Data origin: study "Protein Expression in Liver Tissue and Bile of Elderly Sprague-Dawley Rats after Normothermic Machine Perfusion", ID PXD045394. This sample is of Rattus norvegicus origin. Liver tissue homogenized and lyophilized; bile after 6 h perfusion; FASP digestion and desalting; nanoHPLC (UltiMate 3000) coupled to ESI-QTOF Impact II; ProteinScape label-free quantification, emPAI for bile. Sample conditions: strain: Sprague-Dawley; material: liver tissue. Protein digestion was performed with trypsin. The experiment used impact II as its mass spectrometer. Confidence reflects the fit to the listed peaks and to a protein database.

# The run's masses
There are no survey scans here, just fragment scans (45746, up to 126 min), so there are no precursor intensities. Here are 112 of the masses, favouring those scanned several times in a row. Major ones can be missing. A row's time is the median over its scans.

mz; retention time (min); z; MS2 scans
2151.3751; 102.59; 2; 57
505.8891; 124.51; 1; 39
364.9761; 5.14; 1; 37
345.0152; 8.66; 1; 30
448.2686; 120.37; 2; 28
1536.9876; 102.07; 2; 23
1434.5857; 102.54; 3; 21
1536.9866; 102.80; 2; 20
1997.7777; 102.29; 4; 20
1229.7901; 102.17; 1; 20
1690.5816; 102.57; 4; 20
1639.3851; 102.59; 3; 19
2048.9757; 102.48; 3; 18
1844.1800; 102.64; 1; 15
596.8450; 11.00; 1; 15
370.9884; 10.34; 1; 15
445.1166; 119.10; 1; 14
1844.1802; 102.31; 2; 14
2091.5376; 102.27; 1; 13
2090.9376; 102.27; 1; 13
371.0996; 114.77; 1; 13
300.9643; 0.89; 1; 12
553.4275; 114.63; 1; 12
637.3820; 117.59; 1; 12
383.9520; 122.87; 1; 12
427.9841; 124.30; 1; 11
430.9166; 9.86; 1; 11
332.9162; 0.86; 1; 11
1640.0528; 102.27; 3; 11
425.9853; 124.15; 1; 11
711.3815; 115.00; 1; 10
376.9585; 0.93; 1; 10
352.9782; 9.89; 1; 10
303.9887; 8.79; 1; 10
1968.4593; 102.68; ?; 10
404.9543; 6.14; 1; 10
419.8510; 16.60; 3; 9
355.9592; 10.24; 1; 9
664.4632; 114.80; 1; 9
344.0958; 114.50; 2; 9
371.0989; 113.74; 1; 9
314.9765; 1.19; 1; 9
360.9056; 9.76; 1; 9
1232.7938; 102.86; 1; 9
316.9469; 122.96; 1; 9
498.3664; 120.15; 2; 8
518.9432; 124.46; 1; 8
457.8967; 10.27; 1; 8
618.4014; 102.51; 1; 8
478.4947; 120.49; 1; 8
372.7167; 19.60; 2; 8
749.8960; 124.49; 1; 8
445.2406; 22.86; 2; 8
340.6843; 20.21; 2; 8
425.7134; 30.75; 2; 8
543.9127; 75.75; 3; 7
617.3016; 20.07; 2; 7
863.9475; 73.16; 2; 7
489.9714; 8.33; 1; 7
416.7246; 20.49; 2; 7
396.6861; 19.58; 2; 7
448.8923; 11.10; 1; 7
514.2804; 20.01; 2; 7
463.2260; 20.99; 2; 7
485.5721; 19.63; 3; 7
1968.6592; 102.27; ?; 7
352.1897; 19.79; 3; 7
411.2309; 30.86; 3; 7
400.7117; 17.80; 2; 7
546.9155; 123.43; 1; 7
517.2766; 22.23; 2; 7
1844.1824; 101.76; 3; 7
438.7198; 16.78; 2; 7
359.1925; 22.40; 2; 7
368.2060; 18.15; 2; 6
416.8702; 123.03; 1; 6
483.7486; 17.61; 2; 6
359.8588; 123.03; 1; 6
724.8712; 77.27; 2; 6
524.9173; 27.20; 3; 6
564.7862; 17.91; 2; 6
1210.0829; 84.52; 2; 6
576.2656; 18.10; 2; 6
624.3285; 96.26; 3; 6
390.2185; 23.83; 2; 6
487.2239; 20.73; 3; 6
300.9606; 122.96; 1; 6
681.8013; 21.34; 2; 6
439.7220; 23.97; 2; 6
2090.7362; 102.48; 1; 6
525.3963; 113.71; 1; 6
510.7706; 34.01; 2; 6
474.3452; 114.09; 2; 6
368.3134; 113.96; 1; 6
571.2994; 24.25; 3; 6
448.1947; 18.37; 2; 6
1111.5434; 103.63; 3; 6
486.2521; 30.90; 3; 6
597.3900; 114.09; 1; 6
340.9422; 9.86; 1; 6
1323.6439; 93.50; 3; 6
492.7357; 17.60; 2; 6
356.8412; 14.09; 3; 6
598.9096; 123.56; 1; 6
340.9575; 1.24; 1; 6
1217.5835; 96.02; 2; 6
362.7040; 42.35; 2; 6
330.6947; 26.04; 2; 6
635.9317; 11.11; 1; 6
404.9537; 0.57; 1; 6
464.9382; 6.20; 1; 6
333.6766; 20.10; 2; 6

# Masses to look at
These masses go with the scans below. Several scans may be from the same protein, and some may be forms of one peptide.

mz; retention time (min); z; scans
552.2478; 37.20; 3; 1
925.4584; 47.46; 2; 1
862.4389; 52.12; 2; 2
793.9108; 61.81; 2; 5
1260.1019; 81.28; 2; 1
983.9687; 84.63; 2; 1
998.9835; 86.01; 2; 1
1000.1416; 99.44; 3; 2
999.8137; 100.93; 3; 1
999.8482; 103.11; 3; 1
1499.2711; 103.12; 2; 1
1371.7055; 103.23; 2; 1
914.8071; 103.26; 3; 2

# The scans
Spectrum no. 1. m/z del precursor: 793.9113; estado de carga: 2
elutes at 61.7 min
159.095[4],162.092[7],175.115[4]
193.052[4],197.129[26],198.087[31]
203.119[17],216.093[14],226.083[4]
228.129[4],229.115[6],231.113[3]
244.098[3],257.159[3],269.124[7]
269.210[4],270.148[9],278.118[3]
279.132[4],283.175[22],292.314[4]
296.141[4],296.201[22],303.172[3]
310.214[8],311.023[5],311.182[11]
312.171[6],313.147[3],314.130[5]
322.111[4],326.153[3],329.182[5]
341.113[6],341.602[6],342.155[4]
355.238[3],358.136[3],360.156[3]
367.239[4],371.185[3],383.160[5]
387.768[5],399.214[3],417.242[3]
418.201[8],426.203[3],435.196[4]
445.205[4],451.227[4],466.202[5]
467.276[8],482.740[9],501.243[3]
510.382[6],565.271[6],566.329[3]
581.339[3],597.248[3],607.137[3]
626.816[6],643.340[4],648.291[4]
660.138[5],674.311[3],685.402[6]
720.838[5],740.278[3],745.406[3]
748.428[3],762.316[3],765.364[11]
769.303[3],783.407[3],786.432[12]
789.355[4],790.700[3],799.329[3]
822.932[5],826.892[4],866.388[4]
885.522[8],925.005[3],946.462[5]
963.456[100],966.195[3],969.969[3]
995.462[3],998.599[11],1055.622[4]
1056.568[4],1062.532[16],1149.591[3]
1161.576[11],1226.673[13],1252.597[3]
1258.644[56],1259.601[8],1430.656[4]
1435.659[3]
Ions assigned:
418.201  y3
565.271  y4
765.364  y6
866.388  y7
963.456  y8
1062.532  y9
1161.576  y10
1258.644  y11
329.182  b4
198.087  b3-18
310.214  internal-IPV
674.311  internal-PTAEFQ
Top hit: GGTIPVVPTAEFQDR
Reliability: 99%
Alternative assignments: none

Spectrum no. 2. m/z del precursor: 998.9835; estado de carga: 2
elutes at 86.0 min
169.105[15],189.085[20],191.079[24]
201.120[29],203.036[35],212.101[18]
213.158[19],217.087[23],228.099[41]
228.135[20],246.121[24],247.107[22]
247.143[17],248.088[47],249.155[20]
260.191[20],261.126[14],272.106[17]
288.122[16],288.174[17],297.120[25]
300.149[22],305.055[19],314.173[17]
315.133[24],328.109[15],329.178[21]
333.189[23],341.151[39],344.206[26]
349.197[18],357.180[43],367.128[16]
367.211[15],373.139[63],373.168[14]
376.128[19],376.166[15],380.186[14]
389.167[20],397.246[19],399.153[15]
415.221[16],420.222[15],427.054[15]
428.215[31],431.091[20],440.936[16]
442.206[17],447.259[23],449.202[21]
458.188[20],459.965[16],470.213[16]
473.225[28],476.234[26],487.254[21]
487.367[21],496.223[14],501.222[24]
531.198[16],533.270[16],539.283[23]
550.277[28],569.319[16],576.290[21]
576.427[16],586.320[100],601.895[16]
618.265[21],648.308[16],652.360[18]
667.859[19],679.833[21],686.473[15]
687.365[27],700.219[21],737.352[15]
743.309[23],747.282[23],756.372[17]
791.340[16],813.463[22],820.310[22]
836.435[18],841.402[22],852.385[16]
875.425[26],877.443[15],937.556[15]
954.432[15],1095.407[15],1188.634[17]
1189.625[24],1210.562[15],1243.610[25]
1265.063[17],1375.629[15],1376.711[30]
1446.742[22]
Ions assigned:
586.320  y6
687.365  y7
875.425  y9
1188.634  y12
228.135  b2
357.180  b3
428.215  b4
415.221  y4-17
791.340  b7-18
329.178  a3
Top hit: INEASYMSILGMTPGLGDK
Reliability: 70%
Alternative assignments: none

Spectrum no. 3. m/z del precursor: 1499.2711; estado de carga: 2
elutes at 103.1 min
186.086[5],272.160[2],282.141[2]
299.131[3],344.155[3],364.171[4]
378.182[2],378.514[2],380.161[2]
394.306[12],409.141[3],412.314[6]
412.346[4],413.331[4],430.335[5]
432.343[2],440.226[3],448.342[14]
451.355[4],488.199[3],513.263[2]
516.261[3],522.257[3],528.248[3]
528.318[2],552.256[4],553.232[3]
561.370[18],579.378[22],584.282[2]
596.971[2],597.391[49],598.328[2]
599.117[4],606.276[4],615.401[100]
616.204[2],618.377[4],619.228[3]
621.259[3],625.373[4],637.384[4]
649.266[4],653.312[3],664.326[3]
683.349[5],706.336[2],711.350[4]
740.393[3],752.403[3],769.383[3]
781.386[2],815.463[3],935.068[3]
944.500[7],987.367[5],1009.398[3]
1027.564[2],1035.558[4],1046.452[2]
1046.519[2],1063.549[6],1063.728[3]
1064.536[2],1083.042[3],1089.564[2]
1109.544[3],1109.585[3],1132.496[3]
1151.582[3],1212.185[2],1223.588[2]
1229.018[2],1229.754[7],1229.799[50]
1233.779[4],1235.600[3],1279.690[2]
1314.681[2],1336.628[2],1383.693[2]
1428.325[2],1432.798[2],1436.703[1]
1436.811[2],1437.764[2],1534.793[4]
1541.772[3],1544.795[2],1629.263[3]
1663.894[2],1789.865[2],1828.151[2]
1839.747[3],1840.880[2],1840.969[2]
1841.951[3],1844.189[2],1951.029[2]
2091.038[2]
Ions assigned:
653.312  y5
781.386  y7
1109.544  y11
1534.793  y16
1663.894  y17
186.086  b2
344.155  b4
1063.549  b11
683.349  b8-17
769.383  b9-18
1046.519  b11-17
1544.795  b16-18
Top hit: GQSALVGSSYISALEVGGLVGSIAAGYLSDR
Reliability: 90%
Alternative assignments: none

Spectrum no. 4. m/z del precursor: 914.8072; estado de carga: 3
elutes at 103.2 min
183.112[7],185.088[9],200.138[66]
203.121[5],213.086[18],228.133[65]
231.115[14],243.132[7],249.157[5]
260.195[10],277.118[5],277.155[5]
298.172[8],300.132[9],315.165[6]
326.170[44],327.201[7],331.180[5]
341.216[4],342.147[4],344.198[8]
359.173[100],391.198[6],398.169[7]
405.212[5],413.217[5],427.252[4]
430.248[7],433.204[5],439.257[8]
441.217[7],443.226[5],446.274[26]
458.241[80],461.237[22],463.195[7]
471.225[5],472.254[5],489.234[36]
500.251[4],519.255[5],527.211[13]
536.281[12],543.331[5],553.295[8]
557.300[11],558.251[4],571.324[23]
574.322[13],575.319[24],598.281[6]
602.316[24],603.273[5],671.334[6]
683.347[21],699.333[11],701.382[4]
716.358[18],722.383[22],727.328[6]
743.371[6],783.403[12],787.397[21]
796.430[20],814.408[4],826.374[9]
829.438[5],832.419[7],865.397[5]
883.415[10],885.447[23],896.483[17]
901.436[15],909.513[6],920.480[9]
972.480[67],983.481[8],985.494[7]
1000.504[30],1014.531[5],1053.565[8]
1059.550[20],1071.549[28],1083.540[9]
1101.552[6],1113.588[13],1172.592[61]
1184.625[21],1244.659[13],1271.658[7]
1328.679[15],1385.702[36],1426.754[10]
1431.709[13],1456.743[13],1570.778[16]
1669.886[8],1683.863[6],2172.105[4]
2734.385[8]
Ions assigned:
260.195  y2
446.274  y3
575.319  y4
722.383  y5
885.447  y6
443.226  y6^2
972.480  y7
1071.549  y8
536.281  y8^2
1172.592  y9
1271.658  y10
1328.679  y11
1385.702  y12
1456.743  y13
1570.778  y14
1683.863  y15
2172.105  y19
228.133  b2
359.173  b3
458.241  b4
571.324  b5
783.403  b7
896.483  b8
1059.550  b9
557.300  y4-18
342.147  b3-17
441.217  b4-17
200.138  a2
331.180  a3
430.248  a4
543.331  a5
203.121  internal-MV-28
213.086  internal-PD
231.115  internal-MV
249.157  internal-LY-28
277.118  internal-FE
277.155  internal-LY
315.165  internal-GGVT
326.170  internal-IPD
344.198  internal-IMV
391.198  internal-YLN
398.169  internal-SYF
463.195  internal-FEW
489.234  internal-PDLY
527.211  internal-SYFE
602.316  internal-PDLYL
716.358  internal-PDLYLN
Top hit: NIMVIPDLYLNAGGVTVSYFEWLK
Reliability: 99%
Alternative assignments: none

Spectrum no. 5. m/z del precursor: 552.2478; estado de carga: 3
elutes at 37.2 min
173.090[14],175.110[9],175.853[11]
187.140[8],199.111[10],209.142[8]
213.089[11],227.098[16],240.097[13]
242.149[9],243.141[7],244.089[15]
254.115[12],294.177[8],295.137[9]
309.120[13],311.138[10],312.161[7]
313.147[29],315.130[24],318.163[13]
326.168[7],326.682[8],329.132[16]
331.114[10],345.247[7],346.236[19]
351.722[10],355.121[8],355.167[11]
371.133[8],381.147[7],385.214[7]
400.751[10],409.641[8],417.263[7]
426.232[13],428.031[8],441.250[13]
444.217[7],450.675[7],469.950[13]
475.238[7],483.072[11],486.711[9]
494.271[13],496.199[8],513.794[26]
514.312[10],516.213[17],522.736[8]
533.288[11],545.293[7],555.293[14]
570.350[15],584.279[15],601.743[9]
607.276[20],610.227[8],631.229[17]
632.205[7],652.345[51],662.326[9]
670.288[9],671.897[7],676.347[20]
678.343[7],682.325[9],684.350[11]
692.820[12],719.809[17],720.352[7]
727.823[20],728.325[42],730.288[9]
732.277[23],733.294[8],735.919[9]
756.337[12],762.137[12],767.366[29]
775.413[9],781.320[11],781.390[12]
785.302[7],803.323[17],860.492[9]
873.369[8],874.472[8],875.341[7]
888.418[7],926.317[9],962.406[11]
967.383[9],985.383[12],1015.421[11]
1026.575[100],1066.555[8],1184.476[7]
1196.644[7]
Ions assigned:
294.177  y2
441.250  y3
555.293  y4
652.345  y5
326.682  y5^2
767.366  y6
584.279  y9^2
727.823  y12^2
318.163  y5-17^2
254.115  b3-18
355.167  b4-18
985.383  b9-18
173.090  a2
Top hit: EAATDREDDPNFFK
Reliability: 99%
Alternative assignments: none

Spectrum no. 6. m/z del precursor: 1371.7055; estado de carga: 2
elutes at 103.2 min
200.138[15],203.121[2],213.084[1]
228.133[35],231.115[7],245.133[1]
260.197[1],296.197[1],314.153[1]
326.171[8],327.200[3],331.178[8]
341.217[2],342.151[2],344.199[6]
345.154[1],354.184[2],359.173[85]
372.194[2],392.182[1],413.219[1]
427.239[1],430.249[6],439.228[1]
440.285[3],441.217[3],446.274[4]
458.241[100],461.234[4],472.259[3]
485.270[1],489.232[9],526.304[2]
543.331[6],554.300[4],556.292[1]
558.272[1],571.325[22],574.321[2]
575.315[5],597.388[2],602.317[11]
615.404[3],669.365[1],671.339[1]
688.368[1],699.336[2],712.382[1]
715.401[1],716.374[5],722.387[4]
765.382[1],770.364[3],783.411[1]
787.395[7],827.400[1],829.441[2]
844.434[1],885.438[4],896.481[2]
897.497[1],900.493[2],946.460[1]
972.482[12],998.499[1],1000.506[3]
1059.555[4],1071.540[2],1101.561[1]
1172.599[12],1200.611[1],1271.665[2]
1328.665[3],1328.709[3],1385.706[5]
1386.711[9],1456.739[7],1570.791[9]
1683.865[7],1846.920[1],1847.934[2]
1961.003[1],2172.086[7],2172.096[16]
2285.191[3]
The same neutral mass as scan 4, at another charge and at about the same time. Recurring here: scan 4's y8, y9, y10, y12, y13, y14, y15 and y19.
Ions assigned:
260.197  y2
446.274  y3
575.315  y4
722.387  y5
885.438  y6
972.482  y7
1071.540  y8
1172.599  y9
1271.665  y10
1328.709  y11
1385.706  y12
1456.739  y13
1570.791  y14
1683.865  y15
1846.920  y16
2172.096  y19
2285.191  y20
228.133  b2
359.173  b3
458.241  b4
571.325  b5
783.411  b7
896.481  b8
1059.555  b9
342.151  b3-17
441.217  b4-17
554.300  b5-17
765.382  b7-18
200.138  a2
331.178  a3
430.249  a4
543.331  a5
203.121  internal-MV-28
213.084  internal-PD
231.115  internal-MV
245.133  internal-IM
326.171  internal-IPD
344.199  internal-IMV
392.182  internal-DLY
489.232  internal-PDLY
602.317  internal-PDLYL
1386.711  y12 M+1
1847.934  y16 M+1
Top hit: NIMVIPDLYLNAGGVTVSYFEWLK
Reliability: 99%
Alternative assignments: none

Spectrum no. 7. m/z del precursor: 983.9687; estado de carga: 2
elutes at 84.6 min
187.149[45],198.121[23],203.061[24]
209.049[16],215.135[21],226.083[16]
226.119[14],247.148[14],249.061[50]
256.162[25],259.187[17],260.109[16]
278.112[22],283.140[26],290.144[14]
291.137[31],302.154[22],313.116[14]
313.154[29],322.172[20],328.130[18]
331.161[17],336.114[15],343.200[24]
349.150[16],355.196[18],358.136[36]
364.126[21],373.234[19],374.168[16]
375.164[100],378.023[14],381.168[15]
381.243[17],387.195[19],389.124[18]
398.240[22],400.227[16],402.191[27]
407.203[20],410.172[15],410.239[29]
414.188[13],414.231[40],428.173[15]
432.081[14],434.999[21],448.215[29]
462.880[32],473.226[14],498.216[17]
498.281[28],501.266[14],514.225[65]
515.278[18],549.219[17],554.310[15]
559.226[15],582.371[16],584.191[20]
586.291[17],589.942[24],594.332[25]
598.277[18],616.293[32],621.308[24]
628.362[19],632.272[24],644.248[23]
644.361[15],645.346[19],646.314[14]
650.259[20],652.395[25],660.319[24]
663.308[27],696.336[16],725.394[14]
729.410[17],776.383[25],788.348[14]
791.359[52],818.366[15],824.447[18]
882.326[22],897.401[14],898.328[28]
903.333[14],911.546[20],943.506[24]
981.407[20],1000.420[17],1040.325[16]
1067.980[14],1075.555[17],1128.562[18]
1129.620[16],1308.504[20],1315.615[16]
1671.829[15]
Ions assigned:
278.112  y2
375.164  y3
791.359  y7
256.162  b3
343.200  b4
414.231  b5
515.278  b6
628.362  b7
358.136  y3-17
559.226  y5-18
1671.829  b17-18
Top hit: AALSATIFSEGQTLDSPQM
Reliability: 90%
Alternative assignments: none

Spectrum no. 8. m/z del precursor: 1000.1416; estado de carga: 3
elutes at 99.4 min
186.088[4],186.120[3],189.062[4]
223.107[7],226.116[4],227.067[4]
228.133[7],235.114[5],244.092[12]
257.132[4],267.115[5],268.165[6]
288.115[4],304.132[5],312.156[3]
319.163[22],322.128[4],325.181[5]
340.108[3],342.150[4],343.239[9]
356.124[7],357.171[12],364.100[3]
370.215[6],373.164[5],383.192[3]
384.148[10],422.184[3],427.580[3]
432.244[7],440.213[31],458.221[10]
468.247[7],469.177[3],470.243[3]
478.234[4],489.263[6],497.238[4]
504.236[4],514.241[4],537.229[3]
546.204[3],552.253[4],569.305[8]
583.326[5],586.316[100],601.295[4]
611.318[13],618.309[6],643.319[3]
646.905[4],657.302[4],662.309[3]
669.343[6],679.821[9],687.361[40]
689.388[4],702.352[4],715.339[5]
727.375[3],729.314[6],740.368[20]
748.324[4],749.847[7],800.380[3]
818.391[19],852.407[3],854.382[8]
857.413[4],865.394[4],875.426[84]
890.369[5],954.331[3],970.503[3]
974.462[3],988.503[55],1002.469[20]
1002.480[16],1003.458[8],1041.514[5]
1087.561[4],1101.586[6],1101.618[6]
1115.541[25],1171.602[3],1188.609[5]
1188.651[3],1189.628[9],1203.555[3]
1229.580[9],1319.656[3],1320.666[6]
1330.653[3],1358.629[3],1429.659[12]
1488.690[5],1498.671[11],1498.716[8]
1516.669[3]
Ions assigned:
319.163  y3
432.244  y4
489.263  y5
586.316  y6
687.361  y7
818.391  y8
875.426  y9
988.503  y10
1101.586  y11
1188.609  y12
1319.656  y13
611.318  b6
740.368  b7
1002.469  b9
1115.541  b10
1229.580  b11
1358.629  b12
679.821  b12^2
1429.659  b13
715.339  b13^2
1516.669  b14
669.343  y7-18
800.380  y8-18
857.413  y9-18
970.503  y10-18
1171.602  y12-17
1498.671  b14-18
749.847  b14-18^2
974.462  a9
228.133  internal-IN
244.092  internal-NE
268.165  internal-PGL
288.115  internal-EAS
357.171  internal-INE
440.213  internal-PGLGD
Top hit: GVFHGIEN(deam)FINEASYMSILGMTPGLGDK
Reliability: 98%
Alternative assignments: none

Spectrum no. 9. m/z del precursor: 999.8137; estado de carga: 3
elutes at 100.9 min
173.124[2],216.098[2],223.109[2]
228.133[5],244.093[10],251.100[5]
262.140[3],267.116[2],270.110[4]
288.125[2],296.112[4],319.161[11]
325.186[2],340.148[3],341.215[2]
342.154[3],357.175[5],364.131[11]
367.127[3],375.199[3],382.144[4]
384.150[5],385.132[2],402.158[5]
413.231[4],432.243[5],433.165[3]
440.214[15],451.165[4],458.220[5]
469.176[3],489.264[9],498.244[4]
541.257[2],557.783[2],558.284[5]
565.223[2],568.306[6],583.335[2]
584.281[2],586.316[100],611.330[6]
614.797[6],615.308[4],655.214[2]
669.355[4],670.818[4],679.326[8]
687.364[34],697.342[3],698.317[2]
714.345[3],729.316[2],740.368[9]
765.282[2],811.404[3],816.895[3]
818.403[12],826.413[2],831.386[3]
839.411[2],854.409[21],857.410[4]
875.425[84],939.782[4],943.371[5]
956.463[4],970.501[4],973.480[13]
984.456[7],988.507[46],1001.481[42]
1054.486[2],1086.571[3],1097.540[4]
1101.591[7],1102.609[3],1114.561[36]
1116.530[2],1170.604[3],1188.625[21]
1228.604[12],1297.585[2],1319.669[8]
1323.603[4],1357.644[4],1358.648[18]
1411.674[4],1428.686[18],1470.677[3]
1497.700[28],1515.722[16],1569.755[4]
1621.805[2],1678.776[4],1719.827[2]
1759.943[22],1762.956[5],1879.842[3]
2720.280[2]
Compared with scan 8, this peptide measures about 0.98 Da lighter. Recurring here: that scan's y6, y7, y8, y9, y10, y11, y12 and y13. Shifted by that mass, divided by the ion's charge: scan 8's b9 to 1001.481, b10 to 1114.561, b11 to 1228.604, b12 to 1357.644, b12^2 to 679.326.
Ions assigned:
262.140  y2
319.161  y3
432.243  y4
489.264  y5
586.316  y6
687.364  y7
818.403  y8
875.425  y9
988.507  y10
1101.591  y11
1188.625  y12
1319.669  y13
1569.755  y15
498.244  b5
611.330  b6
740.368  b7
854.409  b8
1001.481  b9
1114.561  b10
557.783  b10^2
1228.604  b11
1357.644  b12
679.326  b12^2
1428.686  b13
1515.722  b14
1678.776  b15
568.306  y6-18
669.355  y7-18
857.410  y9-18
970.501  y10-18
1170.604  y12-18
984.456  b9-17
1097.540  b10-17
670.818  b12-17^2
1497.700  b14-18
831.386  b15-17^2
583.335  a6
826.413  a8
973.480  a9
1086.571  a10
216.098  internal-EN-28
223.109  internal-SY-28
228.133  internal-IN
244.093  internal-EN
251.100  internal-SY
325.186  internal-PGLG
342.154  internal-FHG
357.175  internal-IEN
364.131  internal-SYM-18
375.199  internal-NFI
382.144  internal-SYM
402.158  internal-NEAS
440.214  internal-PGLGD
Top hit: GVFHGIENFINEASYMSILGMTPGLGDK
Reliability: 99%
Alternative assignments: none

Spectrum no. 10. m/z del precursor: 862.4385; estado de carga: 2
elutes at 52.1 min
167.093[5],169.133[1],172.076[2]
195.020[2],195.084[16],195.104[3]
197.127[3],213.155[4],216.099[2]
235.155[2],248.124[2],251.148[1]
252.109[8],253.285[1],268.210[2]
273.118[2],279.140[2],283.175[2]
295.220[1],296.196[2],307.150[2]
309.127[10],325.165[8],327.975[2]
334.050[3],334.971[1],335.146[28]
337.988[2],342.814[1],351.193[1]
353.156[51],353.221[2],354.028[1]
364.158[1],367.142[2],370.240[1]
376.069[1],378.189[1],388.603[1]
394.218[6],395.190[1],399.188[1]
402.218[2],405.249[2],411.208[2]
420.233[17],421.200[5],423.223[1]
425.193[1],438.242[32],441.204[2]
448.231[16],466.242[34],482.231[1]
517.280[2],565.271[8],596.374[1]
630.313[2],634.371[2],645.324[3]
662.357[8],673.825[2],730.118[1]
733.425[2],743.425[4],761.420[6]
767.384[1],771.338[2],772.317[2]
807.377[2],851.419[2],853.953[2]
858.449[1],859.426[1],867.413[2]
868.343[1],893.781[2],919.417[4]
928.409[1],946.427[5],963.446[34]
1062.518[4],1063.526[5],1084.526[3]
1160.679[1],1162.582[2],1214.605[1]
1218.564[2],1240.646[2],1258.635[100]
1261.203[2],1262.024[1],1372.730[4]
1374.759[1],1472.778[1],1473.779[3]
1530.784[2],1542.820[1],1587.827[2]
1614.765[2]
Against scan 1, the neutral mass is about 137.05 Da heavier. Recurring here: that scan's y4, y8, y9 and y11. Moved by the same mass: scan 1's b4 to 466.242 (b5 here).
Ions assigned:
565.271  y4
963.446  y8
482.231  y8^2
1062.518  y9
1258.635  y11
1472.778  y13
195.084  b2
252.109  b3
353.156  b4
466.242  b5
662.357  b7
761.420  b8
273.118  y2-17
946.427  y8-17
1240.646  y11-18
335.146  b4-18
448.231  b5-18
743.425  b8-18
167.093  a2
438.242  a5
169.133  internal-PV-28
197.127  internal-PV
216.099  internal-GGT
296.196  internal-PVV
399.188  internal-PTAE
1063.526  y9 M+1
Top hit: HGGTIPVVPTAEFQDR
Reliability: 90%
Alternative assignments: none

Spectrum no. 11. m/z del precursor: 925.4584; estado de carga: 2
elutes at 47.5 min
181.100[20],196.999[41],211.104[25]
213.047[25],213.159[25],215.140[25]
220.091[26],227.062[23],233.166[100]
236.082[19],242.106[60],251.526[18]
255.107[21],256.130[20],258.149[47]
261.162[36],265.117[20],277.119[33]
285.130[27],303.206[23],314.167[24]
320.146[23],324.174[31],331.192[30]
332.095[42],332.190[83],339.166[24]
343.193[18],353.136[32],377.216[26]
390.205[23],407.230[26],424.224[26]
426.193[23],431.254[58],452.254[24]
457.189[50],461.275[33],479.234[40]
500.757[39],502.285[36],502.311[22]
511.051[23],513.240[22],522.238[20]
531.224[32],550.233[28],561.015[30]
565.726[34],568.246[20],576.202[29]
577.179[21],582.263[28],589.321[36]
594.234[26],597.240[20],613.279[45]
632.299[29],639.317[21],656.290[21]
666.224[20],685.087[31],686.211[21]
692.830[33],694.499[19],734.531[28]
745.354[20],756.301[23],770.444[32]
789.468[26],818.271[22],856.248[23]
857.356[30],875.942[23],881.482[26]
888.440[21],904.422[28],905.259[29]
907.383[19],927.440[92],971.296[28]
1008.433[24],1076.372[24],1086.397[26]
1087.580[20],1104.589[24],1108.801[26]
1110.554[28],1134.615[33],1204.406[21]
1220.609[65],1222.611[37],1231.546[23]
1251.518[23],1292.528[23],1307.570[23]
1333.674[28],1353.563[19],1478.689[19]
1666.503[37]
Ions assigned:
332.190  y3
431.254  y4
502.285  y5
589.321  y6
1220.609  y12
1333.674  y13
256.130  b3-18
613.279  b6-17
Top hit: VSSDQLSSENLTSAVGQK
Reliability: 90%
Alternative assignments: none

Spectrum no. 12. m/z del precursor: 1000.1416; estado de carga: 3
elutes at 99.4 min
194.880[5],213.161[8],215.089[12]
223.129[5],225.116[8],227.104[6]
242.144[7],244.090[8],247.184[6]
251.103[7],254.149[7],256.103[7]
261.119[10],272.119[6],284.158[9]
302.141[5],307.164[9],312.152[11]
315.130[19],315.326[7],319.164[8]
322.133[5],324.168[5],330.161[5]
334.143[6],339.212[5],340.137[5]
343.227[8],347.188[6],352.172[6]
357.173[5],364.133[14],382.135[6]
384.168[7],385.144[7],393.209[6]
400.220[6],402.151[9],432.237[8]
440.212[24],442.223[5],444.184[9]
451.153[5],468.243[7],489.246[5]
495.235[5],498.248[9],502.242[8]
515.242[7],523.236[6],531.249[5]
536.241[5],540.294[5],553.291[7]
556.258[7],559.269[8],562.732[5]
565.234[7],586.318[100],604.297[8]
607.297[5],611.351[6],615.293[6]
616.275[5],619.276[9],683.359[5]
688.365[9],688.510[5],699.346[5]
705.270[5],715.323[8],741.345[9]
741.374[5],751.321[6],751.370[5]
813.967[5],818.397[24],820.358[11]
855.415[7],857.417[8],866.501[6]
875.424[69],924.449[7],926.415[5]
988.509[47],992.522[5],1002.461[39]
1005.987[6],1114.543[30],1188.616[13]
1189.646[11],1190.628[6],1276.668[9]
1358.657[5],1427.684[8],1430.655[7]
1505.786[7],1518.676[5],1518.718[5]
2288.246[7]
Same precursor as scan 8 and at about the same time. The peaks in common include that scan's b13^2, y3, y4, y6, y8, y9, y10 and y12.
Ions assigned:
319.164  y3
432.237  y4
586.318  y6
818.397  y8
875.424  y9
988.509  y10
1188.616  y12
498.248  b5
855.415  b8
1002.461  b9
615.293  b11^2
1358.657  b12
715.323  b13^2
857.417  y9-18
315.130  internal-NEA
357.173  internal-INE
440.212  internal-PGLGD
Top hit: GVFHGIEN(deam)FINEASYMSILGMTPGLGDK
Reliability: 60%
Alternative assignments: GVFHGIENFIN(deam)EASYMSILGMTPGLGDK (confidence 10%)
These differ only in where the modification sits.

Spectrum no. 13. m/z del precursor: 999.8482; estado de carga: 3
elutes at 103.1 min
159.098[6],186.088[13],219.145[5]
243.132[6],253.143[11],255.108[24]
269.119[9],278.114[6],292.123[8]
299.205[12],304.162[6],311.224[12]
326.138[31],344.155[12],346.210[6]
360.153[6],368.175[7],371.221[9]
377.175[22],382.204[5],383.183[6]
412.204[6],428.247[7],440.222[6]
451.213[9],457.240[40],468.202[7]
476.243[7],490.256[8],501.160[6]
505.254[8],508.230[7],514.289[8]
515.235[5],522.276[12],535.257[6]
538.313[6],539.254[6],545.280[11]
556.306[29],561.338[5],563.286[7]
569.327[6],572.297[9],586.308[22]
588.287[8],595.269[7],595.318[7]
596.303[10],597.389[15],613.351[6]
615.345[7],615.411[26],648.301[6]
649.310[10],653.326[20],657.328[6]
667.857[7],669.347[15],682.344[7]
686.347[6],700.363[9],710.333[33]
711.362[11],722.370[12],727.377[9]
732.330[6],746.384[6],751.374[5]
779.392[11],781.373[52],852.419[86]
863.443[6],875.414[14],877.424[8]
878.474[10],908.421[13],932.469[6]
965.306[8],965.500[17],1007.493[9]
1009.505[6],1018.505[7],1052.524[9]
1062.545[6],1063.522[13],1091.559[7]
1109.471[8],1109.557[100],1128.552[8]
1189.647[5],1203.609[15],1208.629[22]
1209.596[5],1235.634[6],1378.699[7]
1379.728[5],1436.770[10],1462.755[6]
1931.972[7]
Same neutral mass as scan 3, at another charge and at about the same time. The peaks in common include that scan's b2, b4, y5, y7 and y11.
Ions assigned:
377.175  y3
490.256  y4
653.326  y5
710.333  y6
781.373  y7
852.419  y8
965.500  y9
1052.524  y10
1109.557  y11
1208.629  y12
186.088  b2
344.155  b4
457.240  b5
556.306  b6
700.363  b8
1063.522  b11
360.153  y3-17
1091.559  y11-18
255.108  b3-18
440.222  b5-17
595.318  b7-18
596.303  b7-17
682.344  b8-18
1203.609  b13-18
243.132  internal-LE
Top hit: GQSALVGSSYISALEVGGLVGSIAAGYLSDR
Reliability: 99%
Alternative assignments: none

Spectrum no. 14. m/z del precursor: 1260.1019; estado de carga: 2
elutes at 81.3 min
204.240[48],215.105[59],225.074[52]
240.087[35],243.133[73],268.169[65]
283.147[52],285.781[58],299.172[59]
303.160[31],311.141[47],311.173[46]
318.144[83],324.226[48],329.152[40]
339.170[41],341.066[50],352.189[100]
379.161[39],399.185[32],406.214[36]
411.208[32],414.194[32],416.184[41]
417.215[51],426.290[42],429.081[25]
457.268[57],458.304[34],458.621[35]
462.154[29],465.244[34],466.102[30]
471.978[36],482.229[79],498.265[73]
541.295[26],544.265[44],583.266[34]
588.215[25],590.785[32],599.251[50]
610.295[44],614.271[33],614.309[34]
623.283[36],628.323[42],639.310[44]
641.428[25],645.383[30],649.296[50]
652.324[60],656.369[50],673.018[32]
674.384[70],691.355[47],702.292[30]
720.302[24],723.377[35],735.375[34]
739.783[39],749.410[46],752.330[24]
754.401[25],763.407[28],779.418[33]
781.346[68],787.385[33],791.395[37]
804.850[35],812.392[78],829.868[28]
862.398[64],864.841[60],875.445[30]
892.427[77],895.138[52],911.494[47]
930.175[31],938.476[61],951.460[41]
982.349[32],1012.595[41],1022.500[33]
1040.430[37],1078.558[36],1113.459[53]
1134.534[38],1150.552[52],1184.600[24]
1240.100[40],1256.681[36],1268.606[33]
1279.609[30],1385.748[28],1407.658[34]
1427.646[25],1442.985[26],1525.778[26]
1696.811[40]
Ions assigned:
892.427  y7
299.172  b3
414.194  b4
911.494  b9
652.324  b7-17
1078.558  b11-18
Top hit: NLADAAIEINADSSLEPELENYK
Reliability: 60%
Alternative assignments: none

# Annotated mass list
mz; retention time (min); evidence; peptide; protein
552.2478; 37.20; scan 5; EAATDREDDPNFFK; Glud1
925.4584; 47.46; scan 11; VSSDQLSSENLTSAVGQK; Vwa8
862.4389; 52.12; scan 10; HGGTIPVVPTAEFQDR; Glud1
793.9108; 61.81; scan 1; GGTIPVVPTAEFQDR; Glud1
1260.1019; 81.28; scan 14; NLADAAIEINADSSLEPELENYK (uncertain); Vwa8, if the peptide is right
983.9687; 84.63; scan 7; AALSATIFSEGQTLDSPQM; Mri1
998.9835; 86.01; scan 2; INEASYMSILGMTPGLGDK (uncertain); Glud1, if the peptide is right
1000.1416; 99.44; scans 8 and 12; GVFHGIEN(deam)FINEASYMSILGMTPGLGDK; Glud1
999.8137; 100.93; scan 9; GVFHGIENFINEASYMSILGMTPGLGDK; Glud1
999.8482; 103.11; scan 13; GQSALVGSSYISALEVGGLVGSIAAGYLSDR; Slc37a4
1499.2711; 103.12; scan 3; GQSALVGSSYISALEVGGLVGSIAAGYLSDR; Slc37a4
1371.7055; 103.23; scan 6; NIMVIPDLYLNAGGVTVSYFEWLK; Glud1
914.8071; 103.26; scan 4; NIMVIPDLYLNAGGVTVSYFEWLK; Glud1

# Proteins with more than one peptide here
- Scans 1, 4, 5, 6, 8, 9 and 10: 5 peptides of Glutamate dehydrogenase 1, mitochondrial (Glud1, P10860). These scans cover residues 55-68, 275-302, 421-444 and 481-496 of its 558 residues. Scans 2 and 12 may belong here too.